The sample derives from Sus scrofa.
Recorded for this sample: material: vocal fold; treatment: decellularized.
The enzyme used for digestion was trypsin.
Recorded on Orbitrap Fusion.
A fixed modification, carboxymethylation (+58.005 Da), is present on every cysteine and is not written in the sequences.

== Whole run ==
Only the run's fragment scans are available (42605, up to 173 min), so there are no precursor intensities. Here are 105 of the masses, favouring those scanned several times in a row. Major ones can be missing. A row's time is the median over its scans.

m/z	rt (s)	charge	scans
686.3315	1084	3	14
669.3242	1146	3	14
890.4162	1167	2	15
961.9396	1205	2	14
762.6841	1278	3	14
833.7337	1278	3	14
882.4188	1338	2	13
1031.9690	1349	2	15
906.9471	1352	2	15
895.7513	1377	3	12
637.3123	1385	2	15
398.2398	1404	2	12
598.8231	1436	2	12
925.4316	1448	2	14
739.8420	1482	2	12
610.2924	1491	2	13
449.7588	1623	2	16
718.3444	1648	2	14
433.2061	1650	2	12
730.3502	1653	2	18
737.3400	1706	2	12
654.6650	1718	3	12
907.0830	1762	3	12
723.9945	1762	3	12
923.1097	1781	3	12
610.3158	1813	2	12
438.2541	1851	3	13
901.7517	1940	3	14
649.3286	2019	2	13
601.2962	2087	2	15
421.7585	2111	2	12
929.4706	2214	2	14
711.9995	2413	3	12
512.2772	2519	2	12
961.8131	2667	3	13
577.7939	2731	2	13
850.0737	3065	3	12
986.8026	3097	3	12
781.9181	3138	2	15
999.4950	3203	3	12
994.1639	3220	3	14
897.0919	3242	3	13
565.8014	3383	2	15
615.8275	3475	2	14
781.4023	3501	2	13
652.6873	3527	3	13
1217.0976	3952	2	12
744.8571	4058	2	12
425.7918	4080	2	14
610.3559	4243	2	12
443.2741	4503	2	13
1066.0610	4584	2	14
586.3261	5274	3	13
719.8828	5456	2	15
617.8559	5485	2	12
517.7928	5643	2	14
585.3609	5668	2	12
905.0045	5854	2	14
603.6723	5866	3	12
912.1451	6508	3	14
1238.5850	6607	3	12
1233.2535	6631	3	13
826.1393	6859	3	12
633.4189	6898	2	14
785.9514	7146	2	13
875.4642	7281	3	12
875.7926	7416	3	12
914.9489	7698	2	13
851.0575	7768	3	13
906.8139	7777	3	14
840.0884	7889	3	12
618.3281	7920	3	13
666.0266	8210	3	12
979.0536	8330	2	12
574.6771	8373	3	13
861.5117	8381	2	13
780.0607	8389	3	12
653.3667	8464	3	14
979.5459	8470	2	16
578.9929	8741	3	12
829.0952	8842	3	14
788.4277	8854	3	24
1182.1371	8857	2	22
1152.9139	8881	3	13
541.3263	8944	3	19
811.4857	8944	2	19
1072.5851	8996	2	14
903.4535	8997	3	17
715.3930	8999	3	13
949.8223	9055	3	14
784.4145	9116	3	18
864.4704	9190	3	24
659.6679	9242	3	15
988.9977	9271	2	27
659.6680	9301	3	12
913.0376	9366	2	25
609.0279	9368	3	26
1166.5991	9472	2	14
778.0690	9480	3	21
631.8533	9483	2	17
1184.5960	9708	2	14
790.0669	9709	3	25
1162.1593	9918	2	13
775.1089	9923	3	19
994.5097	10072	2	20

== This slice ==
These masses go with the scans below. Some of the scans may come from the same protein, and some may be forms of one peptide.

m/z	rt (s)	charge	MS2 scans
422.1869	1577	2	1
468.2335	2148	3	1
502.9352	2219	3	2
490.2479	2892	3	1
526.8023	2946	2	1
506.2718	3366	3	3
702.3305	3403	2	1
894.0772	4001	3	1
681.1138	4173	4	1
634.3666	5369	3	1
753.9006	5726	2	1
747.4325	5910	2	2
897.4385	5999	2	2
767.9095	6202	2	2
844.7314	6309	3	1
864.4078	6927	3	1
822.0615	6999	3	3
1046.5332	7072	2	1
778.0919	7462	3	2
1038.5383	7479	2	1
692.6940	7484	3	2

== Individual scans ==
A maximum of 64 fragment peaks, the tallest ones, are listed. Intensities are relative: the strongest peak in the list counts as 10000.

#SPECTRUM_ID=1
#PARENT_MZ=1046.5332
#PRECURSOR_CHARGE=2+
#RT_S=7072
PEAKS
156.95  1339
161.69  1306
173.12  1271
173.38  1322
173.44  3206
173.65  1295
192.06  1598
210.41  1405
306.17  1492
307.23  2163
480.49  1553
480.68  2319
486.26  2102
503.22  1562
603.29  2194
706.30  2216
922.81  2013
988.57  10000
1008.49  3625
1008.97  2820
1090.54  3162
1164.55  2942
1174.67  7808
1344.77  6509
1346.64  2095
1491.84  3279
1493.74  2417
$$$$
What each peak is:
603.29 → y5
1090.54 → y10
1346.64 → y12 +QQ
1493.74 → y13 +F
486.26 → b5
Shortlist:
#1 SVIEGLFQQGLM(+15.99)GIETEPK | 90%
Protein: Short/branched chain specific acyl-CoA dehydrogenase, mitochondrial (ACADSB, A0A4X1SF08)

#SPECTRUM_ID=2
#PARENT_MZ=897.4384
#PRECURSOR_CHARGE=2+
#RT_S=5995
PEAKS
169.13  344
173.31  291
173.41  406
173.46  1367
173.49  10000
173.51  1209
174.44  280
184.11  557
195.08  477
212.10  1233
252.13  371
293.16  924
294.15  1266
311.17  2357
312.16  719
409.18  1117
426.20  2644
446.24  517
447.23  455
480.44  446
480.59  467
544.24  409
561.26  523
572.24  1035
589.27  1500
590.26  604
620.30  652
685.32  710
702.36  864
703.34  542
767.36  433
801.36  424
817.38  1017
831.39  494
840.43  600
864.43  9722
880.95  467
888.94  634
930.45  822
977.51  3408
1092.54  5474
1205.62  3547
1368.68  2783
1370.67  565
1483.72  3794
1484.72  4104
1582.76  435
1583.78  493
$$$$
What each peak is:
446.24 → y4
620.30 → y6 +SS
767.36 → y7 +F
864.43 → y8 +P
977.51 → y9 +L
1092.54 → y10 +D
1205.62 → y11 +I
1368.68 → y12 +Y
1483.72 → y13 +D
1582.76 → y14 +V
840.43 → y15^2 +P
212.10 → b2 +NP
311.17 → b3 +V
426.20 → b4 +D
589.27 → b5 +Y
702.36 → b6 +I
817.38 → b7 +D
930.45 → b8 +L
195.08 → b2-17
293.16 → b3-18
294.15 → b3-17
409.18 → b4-17
572.24 → b5-17
685.32 → b6-17
184.11 → a2
888.94 → parent-17^2
312.16 → PVD internal
1484.72 → y13 13C
Shortlist:
#1 NPVDYIDLPFSSSPSR | 99%
Protein: Sorbin and SH3 domain containing 1 (SORBS1, A0A8D0SML5)

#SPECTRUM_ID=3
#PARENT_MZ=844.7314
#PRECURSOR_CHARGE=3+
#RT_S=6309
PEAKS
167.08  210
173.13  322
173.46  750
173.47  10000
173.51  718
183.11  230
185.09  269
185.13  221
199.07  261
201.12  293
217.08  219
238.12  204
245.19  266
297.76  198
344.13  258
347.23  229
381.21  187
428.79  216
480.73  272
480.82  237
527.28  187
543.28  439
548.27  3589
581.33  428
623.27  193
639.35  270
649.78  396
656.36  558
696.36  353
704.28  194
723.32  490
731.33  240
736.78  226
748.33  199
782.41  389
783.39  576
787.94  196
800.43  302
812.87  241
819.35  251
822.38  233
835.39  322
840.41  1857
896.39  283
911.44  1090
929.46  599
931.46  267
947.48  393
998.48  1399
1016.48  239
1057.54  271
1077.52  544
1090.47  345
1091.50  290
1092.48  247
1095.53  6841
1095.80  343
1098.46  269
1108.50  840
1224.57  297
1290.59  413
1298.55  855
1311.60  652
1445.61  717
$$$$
What each peak is:
347.23 → y3 +SLK
581.33 → y5 +SF
696.36 → y6 +D
783.39 → y7 +S
840.41 → y8 +G
911.44 → y9 +A
998.48 → y10 +S
1095.53 → y11 +P
548.27 → y11^2
1224.57 → y12 +E
1311.60 → y13 +S
185.13 → b2 +LA
543.28 → b5 +TEQ
656.36 → b6 +L
800.43 → b8 +GS
947.48 → b9 +F
1108.50 → b10 +C
1077.52 → y11-18
782.41 → b8-18
929.46 → b9-18
1090.47 → b10-18
1290.59 → b12-18
167.08 → PS-18 internal
173.13 → LS-28 internal
183.11 → LS-18 internal
185.09 → PS internal
199.07 → SE-18 internal
201.12 → LS internal
217.08 → SE internal
Shortlist:
#1 LATEQLGSFCLSEPSAGSDSFSLK | 99%
Protein: Short/branched chain specific acyl-CoA dehydrogenase, mitochondrial (ACADSB, A0A4X1SF08)

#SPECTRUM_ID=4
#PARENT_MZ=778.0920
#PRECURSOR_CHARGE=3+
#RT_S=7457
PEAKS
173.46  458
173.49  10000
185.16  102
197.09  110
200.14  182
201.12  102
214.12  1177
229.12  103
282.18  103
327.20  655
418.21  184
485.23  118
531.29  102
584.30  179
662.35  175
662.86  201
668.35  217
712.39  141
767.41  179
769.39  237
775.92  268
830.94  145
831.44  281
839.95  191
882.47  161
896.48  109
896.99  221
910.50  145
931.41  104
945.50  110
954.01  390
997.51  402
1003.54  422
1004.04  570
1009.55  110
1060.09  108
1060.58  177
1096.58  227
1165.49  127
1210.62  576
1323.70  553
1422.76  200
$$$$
What each peak is:
418.21 → y3 +ENR
531.29 → y4 +I
668.35 → y5 +H
769.39 → y6 +T
882.47 → y7 +L
997.51 → y8 +D
1096.58 → y9 +V
1210.62 → y10 +N
1323.70 → y11 +I
662.35 → y11^2
1422.76 → y12 +V
775.92 → y13^2 +Q
839.95 → y14^2 +Q
896.48 → y15^2 +L
954.01 → y16^2 +D
1003.54 → y17^2 +V
1060.09 → y18^2 +I
214.12 → b2 +VN
327.20 → b3 +I
910.50 → b8
1009.55 → b9 +V
767.41 → y13-17^2
830.94 → y14-18^2
831.44 → y14-17^2
945.50 → y16-17^2
197.09 → b2-17
485.23 → DLQQ internal
662.86 → y11^2 13C
896.99 → y15^2 13C
1004.04 → y17^2 13C
Shortlist:
#1 VNIVDLQQVINVDLTHIENR | 99%
Protein: E3 UFM1-protein ligase 1 (UFL1, A0A4X1VI90)

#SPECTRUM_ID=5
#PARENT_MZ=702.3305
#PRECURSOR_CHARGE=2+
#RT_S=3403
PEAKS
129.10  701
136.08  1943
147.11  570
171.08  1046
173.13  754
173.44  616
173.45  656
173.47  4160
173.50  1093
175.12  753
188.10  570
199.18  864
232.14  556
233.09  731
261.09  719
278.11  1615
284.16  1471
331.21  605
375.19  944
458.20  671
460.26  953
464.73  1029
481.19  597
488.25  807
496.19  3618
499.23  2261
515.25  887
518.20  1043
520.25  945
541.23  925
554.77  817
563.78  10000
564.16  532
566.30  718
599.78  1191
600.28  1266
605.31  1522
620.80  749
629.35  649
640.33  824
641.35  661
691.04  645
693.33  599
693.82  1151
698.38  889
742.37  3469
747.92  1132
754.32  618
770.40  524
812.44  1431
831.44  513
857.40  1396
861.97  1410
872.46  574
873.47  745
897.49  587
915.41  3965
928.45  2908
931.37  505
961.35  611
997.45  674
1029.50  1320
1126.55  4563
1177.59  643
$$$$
What each peak is:
175.12 → y1 +R
232.14 → y2 +G
331.21 → y3 +V
605.31 → y5 +CI
742.37 → y6 +H
928.45 → y7 +W
464.73 → y7^2
1029.50 → y8 +T
515.25 → y8^2
1126.55 → y9 +P
563.78 → y9^2
620.80 → y10^2 +N
278.11 → b2 +YN
554.77 → y9-18^2
261.09 → b2-17
458.20 → b4-18
693.33 → parent-18^2
693.82 → parent-17^2
499.23 → NPTW internal
136.08 → Y immonium
Shortlist:
#1 YNPTWHCIVGR | 99%
Protein: Dynein light chain (DYNLL2, A0A4X1SKB8)

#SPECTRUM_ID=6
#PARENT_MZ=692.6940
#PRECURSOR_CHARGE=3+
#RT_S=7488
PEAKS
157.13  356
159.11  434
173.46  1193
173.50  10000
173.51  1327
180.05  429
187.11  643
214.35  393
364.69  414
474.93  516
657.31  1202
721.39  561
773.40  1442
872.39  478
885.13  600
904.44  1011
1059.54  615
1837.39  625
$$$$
What each peak is:
773.40 → y7
904.44 → y8 +M
187.11 → b2 +SV
1059.54 → b10
657.31 → y12-17^2
159.11 → a2
Shortlist:
#1 SVIEGLFQQGLMGIETEPK | 60%
Protein: Short/branched chain specific acyl-CoA dehydrogenase, mitochondrial (ACADSB, A0A4X1SF08), if the peptide is right

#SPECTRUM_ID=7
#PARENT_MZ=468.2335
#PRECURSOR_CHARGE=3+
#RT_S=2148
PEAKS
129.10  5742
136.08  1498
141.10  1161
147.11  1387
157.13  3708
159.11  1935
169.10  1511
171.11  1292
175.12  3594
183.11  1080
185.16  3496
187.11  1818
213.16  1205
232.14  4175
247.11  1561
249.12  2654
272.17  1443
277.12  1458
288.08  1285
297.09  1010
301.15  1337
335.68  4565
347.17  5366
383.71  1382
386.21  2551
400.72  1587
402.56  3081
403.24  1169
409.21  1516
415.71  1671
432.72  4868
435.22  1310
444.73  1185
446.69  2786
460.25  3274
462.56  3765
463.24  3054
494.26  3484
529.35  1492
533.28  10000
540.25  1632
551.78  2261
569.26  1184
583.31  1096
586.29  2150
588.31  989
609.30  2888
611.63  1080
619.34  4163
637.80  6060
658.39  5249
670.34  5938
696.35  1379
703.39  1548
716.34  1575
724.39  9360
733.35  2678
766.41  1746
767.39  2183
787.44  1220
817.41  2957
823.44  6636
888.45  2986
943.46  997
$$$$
What each peak is:
175.12 → y1 +R
272.17 → y2 +P
386.21 → y3 +N
533.28 → y4 +F
670.34 → y5 +H
335.68 → y5^2
817.41 → y6 +F
409.21 → y6^2
888.45 → y7 +A
444.73 → y7^2
494.26 → y8^2 +V
551.78 → y9^2 +D
637.80 → y11^2 +GN(+0.98)
301.15 → b3 +KGN(+0.98)
586.29 → b6 +DVA
733.35 → b7 +F
169.10 → b2-17
249.12 → b5-18^2
569.26 → b6-17
462.56 → parent-17^3
288.08 → GN(+0.98)D internal
Shortlist:
#1 KGN(+0.98)DVAFHFNPR | 95%
Protein: Galectin (A0A8D1CPB2)

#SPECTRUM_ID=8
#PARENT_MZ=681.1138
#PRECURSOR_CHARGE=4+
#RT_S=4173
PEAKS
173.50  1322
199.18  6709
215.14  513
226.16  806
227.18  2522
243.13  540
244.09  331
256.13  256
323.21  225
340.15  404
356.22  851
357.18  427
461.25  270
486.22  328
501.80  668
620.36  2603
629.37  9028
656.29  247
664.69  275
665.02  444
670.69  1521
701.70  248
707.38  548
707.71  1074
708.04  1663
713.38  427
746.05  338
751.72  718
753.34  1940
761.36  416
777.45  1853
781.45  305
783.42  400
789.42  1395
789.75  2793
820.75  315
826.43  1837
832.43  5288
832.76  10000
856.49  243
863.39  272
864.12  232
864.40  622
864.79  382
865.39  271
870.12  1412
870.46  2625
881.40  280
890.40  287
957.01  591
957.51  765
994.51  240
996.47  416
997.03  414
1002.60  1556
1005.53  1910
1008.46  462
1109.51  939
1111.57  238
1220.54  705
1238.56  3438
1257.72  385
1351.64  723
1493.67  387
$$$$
What each peak is:
777.45 → y7
1002.60 → y9 +PK
501.80 → y9^2
1257.72 → y12 +PGT
629.37 → y12^2
957.01 → y18^2
1005.53 → y19^2 +P
670.69 → y19^3
713.38 → y20^3 +Q
751.72 → y21^3 +D
789.42 → y22^3 +L
832.43 → y23^3 +E
870.12 → y24^3 +L
227.18 → b2 +LL
356.22 → b3 +E
620.36 → y12-18^2
997.03 → y19-17^2
199.18 → a2
215.14 → LE-28 internal
226.16 → PK internal
243.13 → LE internal
244.09 → DQ internal
256.13 → PGT internal
323.21 → PPK internal
357.18 → LDQ internal
486.22 → ELDQ internal
656.29 → PKADED internal
789.75 → y22^3 13C
832.76 → y23^3 13C
870.46 → y24^3 13C
957.51 → y18^2 13C
Shortlist:
#1 LLELDQPPKADEDPGTPKPVSFTVK | 90%
Protein: Protegrin-2 (NPG2, P32195) (or a close relative)

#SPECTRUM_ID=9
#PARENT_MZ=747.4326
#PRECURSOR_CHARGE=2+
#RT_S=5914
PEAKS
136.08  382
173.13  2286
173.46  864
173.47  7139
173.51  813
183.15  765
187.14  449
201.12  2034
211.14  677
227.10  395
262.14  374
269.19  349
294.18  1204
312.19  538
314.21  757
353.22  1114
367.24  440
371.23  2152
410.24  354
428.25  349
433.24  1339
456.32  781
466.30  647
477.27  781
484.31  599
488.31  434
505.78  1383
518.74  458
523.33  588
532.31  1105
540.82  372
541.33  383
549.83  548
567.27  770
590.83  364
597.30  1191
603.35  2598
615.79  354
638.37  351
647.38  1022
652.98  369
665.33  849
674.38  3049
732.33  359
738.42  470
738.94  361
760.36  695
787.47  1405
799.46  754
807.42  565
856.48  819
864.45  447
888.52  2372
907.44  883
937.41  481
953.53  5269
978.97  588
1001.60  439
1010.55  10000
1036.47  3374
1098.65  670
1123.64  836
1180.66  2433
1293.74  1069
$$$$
What each peak is:
262.14 → y2 +DK
488.31 → y4 +LI
799.46 → y7 +PVD
856.48 → y8 +G
953.53 → y9 +P
477.27 → y9^2
1010.55 → y10 +G
505.78 → y10^2
1123.64 → y11 +I
1180.66 → y12 +G
590.83 → y12^2
1293.74 → y13 +L
647.38 → y13^2
201.12 → b2 +TV
314.21 → b3 +L
371.23 → b4 +G
484.31 → b5 +I
541.33 → b6 +G
638.37 → y13-18^2
353.22 → b4-18
466.30 → b5-18
523.33 → b6-18
173.13 → a2
456.32 → a5
738.42 → parent-18^2
Shortlist:
#1 TVLGIGPGPVDLIDK | 99%
Protein: Peptidyl-tRNA hydrolase 2, mitochondrial (PTRH2, A0A8D1ACD3)

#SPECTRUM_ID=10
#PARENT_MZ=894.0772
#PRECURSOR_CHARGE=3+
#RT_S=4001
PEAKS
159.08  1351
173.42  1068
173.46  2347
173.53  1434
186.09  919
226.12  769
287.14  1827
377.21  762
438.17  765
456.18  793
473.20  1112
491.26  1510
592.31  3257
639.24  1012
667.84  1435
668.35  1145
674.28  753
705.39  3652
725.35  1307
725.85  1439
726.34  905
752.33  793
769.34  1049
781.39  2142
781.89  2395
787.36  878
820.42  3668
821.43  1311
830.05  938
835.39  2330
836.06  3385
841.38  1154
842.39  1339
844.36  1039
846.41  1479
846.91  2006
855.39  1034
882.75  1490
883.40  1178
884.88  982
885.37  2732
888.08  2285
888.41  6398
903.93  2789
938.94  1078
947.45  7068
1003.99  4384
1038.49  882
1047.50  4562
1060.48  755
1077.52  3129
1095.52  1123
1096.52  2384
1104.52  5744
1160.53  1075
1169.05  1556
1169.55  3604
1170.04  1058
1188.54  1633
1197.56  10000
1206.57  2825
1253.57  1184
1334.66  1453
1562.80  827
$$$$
What each peak is:
377.21 → y3 +TTR
491.26 → y4 +N
592.31 → y5 +T
705.39 → y6 +I
820.42 → y7 +D
1077.52 → y9 +QE
1206.57 → y10 +E
1334.66 → y11 +K
667.84 → y11^2
725.35 → y12^2 +D
1562.80 → y13 +L
781.89 → y13^2
846.41 → y14^2 +E
903.93 → y15^2 +D
947.45 → y16^2 +S
1003.99 → y17^2 +L
1047.50 → y18^2 +S
1104.52 → y19^2 +N
1169.05 → y20^2 +E
1197.56 → y21^2 +G
159.08 → b2 +TG
287.14 → b3 +Q
473.20 → b5 +GE
674.28 → b7 +NS
787.36 → b8 +L
1253.57 → b23^2
1188.54 → y10-18
938.94 → y16-17^2
1038.49 → y18-18^2
1095.52 → y19-18^2
1160.53 → y20-17^2
456.18 → b5-17
769.34 → b8-18
888.08 → parent-18^3
888.41 → parent-17^3
186.09 → GQ internal
725.85 → y12^2 13C
846.91 → y14^2 13C
1169.55 → y20^2 13C
Shortlist:
#1 TGQGENSLSDELDKEQEDITNTTR | 99%
Protein: E3 UFM1-protein ligase 1 (UFL1, A0A4X1VI90)

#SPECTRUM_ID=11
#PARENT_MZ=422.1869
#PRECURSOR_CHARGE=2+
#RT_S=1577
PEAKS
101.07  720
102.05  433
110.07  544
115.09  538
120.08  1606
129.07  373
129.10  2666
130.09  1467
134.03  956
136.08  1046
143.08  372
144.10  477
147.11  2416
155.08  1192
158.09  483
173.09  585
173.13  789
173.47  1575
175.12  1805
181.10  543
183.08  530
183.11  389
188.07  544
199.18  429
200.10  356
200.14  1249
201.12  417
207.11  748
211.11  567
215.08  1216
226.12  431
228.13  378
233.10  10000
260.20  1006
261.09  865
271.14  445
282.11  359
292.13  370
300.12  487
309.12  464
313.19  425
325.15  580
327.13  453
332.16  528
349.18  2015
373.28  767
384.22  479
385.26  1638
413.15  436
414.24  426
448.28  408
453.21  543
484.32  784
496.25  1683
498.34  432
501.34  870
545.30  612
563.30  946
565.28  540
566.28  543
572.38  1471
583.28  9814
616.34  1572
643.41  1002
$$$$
What each peak is:
175.12 → y1 +R
349.18 → y3 +SS
496.25 → y4 +F
583.28 → y5 +S
261.09 → b2 +CV
158.09 → y1-17
332.16 → y3-17
565.28 → y5-18
134.03 → a1
233.10 → a2
120.08 → F immonium
Shortlist:
#1 CVSFSSR | 90%
#2 MESSSFR | 10%
Protein: C-type lectin domain-containing protein (LOC110259262, A0A286ZIU8)
Probable co-eluting peptide: EAAAQLIK [z=2] - y1 147.11, y2 260.20, y3 373.28, y4 501.34, y5 572.38, y6 643.41

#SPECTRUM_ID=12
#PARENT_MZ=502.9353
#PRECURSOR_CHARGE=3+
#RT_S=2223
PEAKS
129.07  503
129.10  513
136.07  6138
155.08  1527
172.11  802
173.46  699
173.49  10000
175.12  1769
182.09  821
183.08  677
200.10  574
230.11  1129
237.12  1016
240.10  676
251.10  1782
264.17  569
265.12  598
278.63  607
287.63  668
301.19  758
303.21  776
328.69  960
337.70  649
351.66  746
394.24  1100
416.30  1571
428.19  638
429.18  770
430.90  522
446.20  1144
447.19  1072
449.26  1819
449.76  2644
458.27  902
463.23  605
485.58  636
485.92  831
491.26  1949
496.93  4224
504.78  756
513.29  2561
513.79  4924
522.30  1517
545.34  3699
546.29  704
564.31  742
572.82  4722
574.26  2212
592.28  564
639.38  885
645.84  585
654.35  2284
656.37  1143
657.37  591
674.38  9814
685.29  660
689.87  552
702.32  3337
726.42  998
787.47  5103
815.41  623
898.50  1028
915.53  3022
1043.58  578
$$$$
What each peak is:
175.12 → y1 +R
303.21 → y2 +K
416.30 → y3 +L
545.34 → y4 +E
674.38 → y5 +E
337.70 → y5^2
787.47 → y6 +I
394.24 → y6^2
915.53 → y7 +Q
458.27 → y7^2
1043.58 → y8 +Q
522.30 → y8^2
572.82 → y9^2 +T
654.35 → y10^2 +Y
689.87 → y11^2 +A
200.10 → b2 +QA
264.17 → y4-18^2
656.37 → y5-18
328.69 → y5-18^2
898.50 → y7-17
449.26 → y7-18^2
449.76 → y7-17^2
513.29 → y8-18^2
513.79 → y8-17^2
564.31 → y9-17^2
645.84 → y10-17^2
182.09 → b2-18
183.08 → b2-17
446.20 → b4-18
447.19 → b4-17
574.26 → b5-18
702.32 → b6-18
815.41 → b7-18
172.11 → a2
496.93 → parent-18^3
230.11 → TQ internal
237.12 → YT-28 internal
265.12 → YT internal
136.07 → Y immonium
Shortlist:
#1 QAYTQQIEELKR | 99%
Protein: Myosin-2 (MYH2, Q9TV63)

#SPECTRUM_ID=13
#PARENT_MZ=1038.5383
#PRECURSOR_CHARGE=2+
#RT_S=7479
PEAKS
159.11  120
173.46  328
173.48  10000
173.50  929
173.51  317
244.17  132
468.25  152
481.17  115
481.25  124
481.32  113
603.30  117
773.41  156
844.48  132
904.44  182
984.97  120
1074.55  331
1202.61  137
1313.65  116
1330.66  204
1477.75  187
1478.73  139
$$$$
Relative to scan 1, this peptide measures about 15.99 Da lighter. Shared peaks include that scan's y5. Shifted by that mass: that scan's y10 to 1074.55, y12 to 1330.66, y13 to 1477.75.
What each peak is:
244.17 → y2 +PK
603.30 → y5 +ETE
773.41 → y7 +GI
904.44 → y8 +M
1074.55 → y10 +GL
1202.61 → y11 +Q
1330.66 → y12 +Q
1477.75 → y13 +F
1313.65 → y12-17
468.25 → b5-18
159.11 → a2
Shortlist:
#1 SVIEGLFQQGLMGIETEPK | 90%
Protein: Short/branched chain specific acyl-CoA dehydrogenase, mitochondrial (ACADSB, A0A4X1SF08)

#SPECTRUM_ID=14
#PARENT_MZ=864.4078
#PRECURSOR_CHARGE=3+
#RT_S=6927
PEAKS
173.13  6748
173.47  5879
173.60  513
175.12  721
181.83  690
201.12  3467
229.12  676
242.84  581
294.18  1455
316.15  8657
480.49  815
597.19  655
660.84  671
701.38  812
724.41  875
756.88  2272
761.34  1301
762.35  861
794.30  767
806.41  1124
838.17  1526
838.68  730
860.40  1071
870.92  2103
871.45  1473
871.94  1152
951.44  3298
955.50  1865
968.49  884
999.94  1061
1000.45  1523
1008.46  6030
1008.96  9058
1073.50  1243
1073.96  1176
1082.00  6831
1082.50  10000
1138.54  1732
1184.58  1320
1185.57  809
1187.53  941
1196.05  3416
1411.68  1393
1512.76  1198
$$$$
What each peak is:
294.18 → y2 +FK
955.50 → y7
1184.58 → y9 +ND
1411.68 → y11 +NL
1512.76 → y12 +T
756.88 → y12^2
806.41 → y13^2 +V
870.92 → y14^2 +E
951.44 → y15^2 +C
1008.46 → y16^2 +N
1082.00 → y17^2 +F
1138.54 → y18^2 +L
1196.05 → y19^2 +D
201.12 → b2 +SL
316.15 → b3 +D
999.94 → y16-17^2
1073.50 → y17-17^2
1187.53 → y19-17^2
173.13 → a2
229.12 → LD internal
1008.96 → y16^2 13C
1082.50 → y17^2 13C
Shortlist:
#1 SLDLFNCEVTNLNDYRENVFK | 99%
Protein: Acidic leucine-rich nuclear phosphoprotein 32 family member (A0A8D1T3A8)

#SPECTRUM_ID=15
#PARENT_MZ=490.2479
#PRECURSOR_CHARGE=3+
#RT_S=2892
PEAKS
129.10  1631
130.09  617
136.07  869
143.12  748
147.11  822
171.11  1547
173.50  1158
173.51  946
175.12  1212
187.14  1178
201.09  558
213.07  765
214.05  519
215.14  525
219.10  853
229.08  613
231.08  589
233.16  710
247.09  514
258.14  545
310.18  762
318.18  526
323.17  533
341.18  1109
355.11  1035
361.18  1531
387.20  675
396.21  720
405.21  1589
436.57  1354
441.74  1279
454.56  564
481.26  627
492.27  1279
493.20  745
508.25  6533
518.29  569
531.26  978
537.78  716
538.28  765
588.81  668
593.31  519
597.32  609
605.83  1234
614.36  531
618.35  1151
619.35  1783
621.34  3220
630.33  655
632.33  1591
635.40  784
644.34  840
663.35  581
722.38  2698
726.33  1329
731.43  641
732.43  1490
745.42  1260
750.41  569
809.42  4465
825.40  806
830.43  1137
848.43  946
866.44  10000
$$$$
What each peak is:
147.11 → y1 +K
318.18 → y3 +GN
405.21 → y4 +S
518.29 → y5 +L
632.33 → y6 +N
745.42 → y7 +L
441.74 → y8^2 +H
492.27 → y9^2 +T
605.83 → y11^2 +NL
436.57 → y12^3 +P
129.10 → y1-18
130.09 → y1-17
387.20 → y4-18
597.32 → y11-17^2
355.11 → b3-18
231.08 → a2
Shortlist:
#1 CPNLTHLNLSGNK | 90%
Protein: Acidic leucine-rich nuclear phosphoprotein 32 family member (A0A8D1T3A8)

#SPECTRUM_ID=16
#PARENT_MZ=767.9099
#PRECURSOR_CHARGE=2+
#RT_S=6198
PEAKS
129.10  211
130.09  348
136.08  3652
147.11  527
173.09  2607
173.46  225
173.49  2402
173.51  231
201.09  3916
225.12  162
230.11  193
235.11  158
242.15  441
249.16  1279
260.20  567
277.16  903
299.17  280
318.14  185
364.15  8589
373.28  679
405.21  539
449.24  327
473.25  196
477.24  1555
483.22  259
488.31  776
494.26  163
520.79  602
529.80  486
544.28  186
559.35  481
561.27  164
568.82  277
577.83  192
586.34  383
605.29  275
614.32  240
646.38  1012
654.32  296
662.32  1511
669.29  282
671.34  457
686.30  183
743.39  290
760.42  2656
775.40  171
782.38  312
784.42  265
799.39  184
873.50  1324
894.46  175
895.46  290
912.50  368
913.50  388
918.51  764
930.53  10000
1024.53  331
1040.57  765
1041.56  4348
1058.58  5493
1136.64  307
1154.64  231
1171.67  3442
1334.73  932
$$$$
What each peak is:
147.11 → y1 +K
260.20 → y2 +L
373.28 → y3 +L
488.31 → y4 +D
559.35 → y5 +A
646.38 → y6 +S
760.42 → y7 +N
873.50 → y8 +L
662.32 → b6
775.40 → b7 +L
129.10 → y1-18
130.09 → y1-17
743.39 → y7-17
136.08 → Y immonium
Shortlist:
#1 (+27.99)-AAYLQSLNSADLLK | 60%
#2 AAYLQS(+27.99)LNSADLLK | 25%
Protein: Myosin-2 (MYH2, Q9TV63)

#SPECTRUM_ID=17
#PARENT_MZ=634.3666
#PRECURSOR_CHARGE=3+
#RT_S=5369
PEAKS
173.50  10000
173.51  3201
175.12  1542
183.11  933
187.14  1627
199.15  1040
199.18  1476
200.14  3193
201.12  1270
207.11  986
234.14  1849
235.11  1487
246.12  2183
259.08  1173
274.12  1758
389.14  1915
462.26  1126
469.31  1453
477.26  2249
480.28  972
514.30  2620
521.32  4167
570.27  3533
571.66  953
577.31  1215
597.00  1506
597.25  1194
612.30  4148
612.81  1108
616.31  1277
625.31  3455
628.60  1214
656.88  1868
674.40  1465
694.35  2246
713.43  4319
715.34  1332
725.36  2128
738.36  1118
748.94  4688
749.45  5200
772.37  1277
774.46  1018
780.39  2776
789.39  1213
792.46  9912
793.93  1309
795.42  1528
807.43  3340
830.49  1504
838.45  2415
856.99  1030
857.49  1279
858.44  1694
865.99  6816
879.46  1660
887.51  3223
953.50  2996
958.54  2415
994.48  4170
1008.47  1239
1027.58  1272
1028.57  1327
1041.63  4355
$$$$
What each peak is:
234.14 → y2 +SK
857.49 → y8
958.54 → y9 +T
656.88 → y12^2 +TRP
713.43 → y13^2 +I
748.94 → y14^2 +A
792.46 → y15^2 +S
865.99 → y16^2 +F
856.99 → y16-18^2
749.45 → y14^2 13C
Shortlist:
#1 GLFSAITRPTPVNSLISK | 90%
Protein: E3 UFM1-protein ligase 1 (UFL1, A0A4X1VI90)

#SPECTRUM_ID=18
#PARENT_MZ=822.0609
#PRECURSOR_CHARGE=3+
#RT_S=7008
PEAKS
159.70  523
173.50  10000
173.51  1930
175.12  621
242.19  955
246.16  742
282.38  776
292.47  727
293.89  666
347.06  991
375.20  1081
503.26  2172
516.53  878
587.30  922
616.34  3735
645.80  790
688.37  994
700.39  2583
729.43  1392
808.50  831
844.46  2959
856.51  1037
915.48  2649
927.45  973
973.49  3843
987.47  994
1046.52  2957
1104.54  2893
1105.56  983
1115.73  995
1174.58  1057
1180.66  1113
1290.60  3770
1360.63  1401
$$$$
What each peak is:
175.12 → y1 +R
246.16 → y2 +A
375.20 → y3 +E
503.26 → y4 +Q
616.34 → y5 +L
729.43 → y6 +I
844.46 → y7 +D
973.49 → y8 +E
1104.54 → y9 +M
1290.60 → y11 +GE
645.80 → y11^2
242.19 → b2 +KL
587.30 → b5 +ETD
700.39 → b6 +I
915.48 → b8 +SQ
1046.52 → b9 +M
1174.58 → b10 +Q
1360.63 → b12 +GE
Shortlist:
#1 KLETDISQMQGEMEDILQEAR | 99%
Protein: Myosin-2 (MYH2, Q9TV63)

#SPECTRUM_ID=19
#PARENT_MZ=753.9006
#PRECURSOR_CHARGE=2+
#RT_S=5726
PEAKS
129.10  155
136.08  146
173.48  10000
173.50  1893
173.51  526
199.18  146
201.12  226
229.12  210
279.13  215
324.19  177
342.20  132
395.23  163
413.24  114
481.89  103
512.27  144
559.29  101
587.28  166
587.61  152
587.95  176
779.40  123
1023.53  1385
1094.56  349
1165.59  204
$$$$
What each peak is:
779.40 → y6
1023.53 → y8 +PF
512.27 → y8^2
1094.56 → y9 +A
1165.59 → y10 +A
229.12 → b2 +EV
342.20 → b3 +L
413.24 → b4 +A
324.19 → b3-18
395.23 → b4-18
201.12 → a2
Shortlist:
#1 EVLAAPFTEQVFR | 90%
Protein: Ubiquitin-protein ligase E3C (A0A4X1TXP0)

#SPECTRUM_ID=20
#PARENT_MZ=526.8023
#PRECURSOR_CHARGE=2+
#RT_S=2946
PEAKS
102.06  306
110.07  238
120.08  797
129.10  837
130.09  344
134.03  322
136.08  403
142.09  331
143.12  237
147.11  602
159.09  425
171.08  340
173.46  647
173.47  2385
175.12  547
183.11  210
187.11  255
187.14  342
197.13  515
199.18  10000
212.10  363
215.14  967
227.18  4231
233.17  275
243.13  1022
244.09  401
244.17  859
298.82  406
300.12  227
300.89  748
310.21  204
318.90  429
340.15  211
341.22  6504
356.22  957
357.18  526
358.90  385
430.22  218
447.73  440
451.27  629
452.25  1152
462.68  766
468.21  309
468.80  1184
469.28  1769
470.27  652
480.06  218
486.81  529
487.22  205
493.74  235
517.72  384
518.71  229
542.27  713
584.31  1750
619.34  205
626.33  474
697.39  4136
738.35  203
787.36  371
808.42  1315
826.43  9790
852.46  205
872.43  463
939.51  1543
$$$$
What each peak is:
147.11 → y1 +K
244.17 → y2 +P
341.22 → y3 +P
469.28 → y4 +Q
584.31 → y5 +D
697.39 → y6 +L
826.43 → y7 +E
939.51 → y8 +L
227.18 → b2 +LL
356.22 → b3 +E
129.10 → y1-18
130.09 → y1-17
451.27 → y4-18
452.25 → y4-17
808.42 → y7-18
199.18 → a2
215.14 → LE-28 internal
243.13 → LE internal
244.09 → DQ internal
357.18 → LDQ internal
102.06 → E immonium
Shortlist:
#1 LLELDQPPK | 99%
Protein: Protegrin-2 (NPG2, P32195) (or a close relative)

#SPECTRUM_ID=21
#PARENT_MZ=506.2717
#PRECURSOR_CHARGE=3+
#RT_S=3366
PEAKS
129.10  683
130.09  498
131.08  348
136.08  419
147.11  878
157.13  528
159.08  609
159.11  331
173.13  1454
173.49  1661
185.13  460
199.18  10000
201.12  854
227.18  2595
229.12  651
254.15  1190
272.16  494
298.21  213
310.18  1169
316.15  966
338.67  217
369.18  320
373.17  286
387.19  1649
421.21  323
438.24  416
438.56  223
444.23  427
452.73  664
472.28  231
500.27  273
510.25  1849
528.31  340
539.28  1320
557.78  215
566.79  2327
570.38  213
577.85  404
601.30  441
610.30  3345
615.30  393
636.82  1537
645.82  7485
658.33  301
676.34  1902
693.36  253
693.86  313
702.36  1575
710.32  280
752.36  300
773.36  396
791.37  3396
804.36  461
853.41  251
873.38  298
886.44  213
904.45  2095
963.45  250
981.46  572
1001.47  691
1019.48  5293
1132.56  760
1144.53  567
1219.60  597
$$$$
What each peak is:
147.11 → y1 +K
310.18 → y2 +Y
438.24 → y3 +Q
539.28 → y4 +T
676.34 → y5 +H
338.67 → y5^2
791.37 → y6 +D
904.45 → y7 +I
452.73 → y7^2
1019.48 → y8 +D
510.25 → y8^2
1132.56 → y9 +I
566.79 → y9^2
1219.60 → y10 +S
610.30 → y10^2
645.82 → y11^2 +A
702.36 → y12^2 +L
227.18 → b2 +LL
298.21 → b3 +A
129.10 → y1-18
130.09 → y1-17
421.21 → y3-17
658.33 → y5-18
773.36 → y6-18
886.44 → y7-18
1001.47 → y8-18
557.78 → y9-18^2
601.30 → y10-18^2
636.82 → y11-18^2
693.36 → y12-18^2
199.18 → a2
500.27 → parent-18^3
131.08 → AS-28 internal
157.13 → LA-28 internal
159.08 → AS internal
173.13 → SI-28 internal
185.13 → LA internal
201.12 → SI internal
229.12 → ID internal
254.15 → LAS-18 internal
272.16 → LAS internal
316.15 → SID internal
387.19 → ASID internal
136.08 → Y immonium
693.86 → y12-18^2 13C
Shortlist:
#1 LLASIDIDHTQYK | 99%
Protein: Myosin-2 (MYH2, Q9TV63)

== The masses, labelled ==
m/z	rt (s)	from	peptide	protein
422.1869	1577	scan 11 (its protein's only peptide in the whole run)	CVSFSSR	C-type lectin domain-containing protein (A0A286ZIU8) (rests on one peptide)
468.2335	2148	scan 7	KGN(+0.98)DVAFHFNPR	Galectin (A0A8D1CPB2)
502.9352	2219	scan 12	QAYTQQIEELKR	MYH2
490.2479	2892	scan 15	CPNLTHLNLSGNK	Acidic leucine-rich nuclear phosphoprotein 32 family member (A0A8D1T3A8)
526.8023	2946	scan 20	LLELDQPPK	NPG2 (or a close relative)
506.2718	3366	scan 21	LLASIDIDHTQYK	MYH2
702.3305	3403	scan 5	YNPTWHCIVGR	DYNLL2
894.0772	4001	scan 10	TGQGENSLSDELDKEQEDITNTTR	UFL1
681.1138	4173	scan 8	LLELDQPPKADEDPGTPKPVSFTVK	NPG2 (or a close relative)
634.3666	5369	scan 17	GLFSAITRPTPVNSLISK	UFL1
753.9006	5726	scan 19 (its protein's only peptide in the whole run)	EVLAAPFTEQVFR	Ubiquitin-protein ligase E3C (A0A4X1TXP0) (rests on one peptide)
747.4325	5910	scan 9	TVLGIGPGPVDLIDK	PTRH2
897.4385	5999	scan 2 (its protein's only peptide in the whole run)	NPVDYIDLPFSSSPSR	SORBS1 (rests on one peptide)
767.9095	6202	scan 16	(+27.99)-AAYLQSLNSADLLK (site uncertain)	MYH2
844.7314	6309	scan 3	LATEQLGSFCLSEPSAGSDSFSLK	ACADSB
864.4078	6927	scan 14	SLDLFNCEVTNLNDYRENVFK	Acidic leucine-rich nuclear phosphoprotein 32 family member (A0A8D1T3A8)
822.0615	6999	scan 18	KLETDISQMQGEMEDILQEAR	MYH2
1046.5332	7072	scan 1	SVIEGLFQQGLM(+15.99)GIETEPK	ACADSB
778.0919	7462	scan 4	VNIVDLQQVINVDLTHIENR	UFL1
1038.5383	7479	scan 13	SVIEGLFQQGLMGIETEPK	ACADSB
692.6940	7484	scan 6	SVIEGLFQQGLMGIETEPK (uncertain)	ACADSB, if the peptide is right

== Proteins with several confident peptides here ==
- Scans 1, 3 and 13: 2 peptides of Short/branched chain specific acyl-CoA dehydrogenase, mitochondrial (ACADSB, A0A4X1SF08). These scans cover residues 132-150 and 206-229 of its 472 residues. Scan 6 may belong here too.
- Scans 4, 10 and 17: 3 peptides of E3 UFM1-protein ligase 1 (UFL1, A0A4X1VI90). These scans cover residues 77-96, 192-209 and 744-767 of its 792 residues.
- Scans 8 and 20: 2 peptides of Protegrin-2 (NPG2, P32195). These scans cover residues 57-81 of its 147 residues. Each could also come from a close relative.
- Scans 12, 16, 18 and 21: 4 peptides of Myosin-2 (MYH2, Q9TV63). These scans cover residues 387-400, 749-761, 1310-1321 and 1733-1753 of its 1939 residues.
- Scans 14 and 15: 2 peptides of Acidic leucine-rich nuclear phosphoprotein 32 family member (A0A8D1T3A8). These scans cover residues 87-99 and 117-137 of its 274 residues.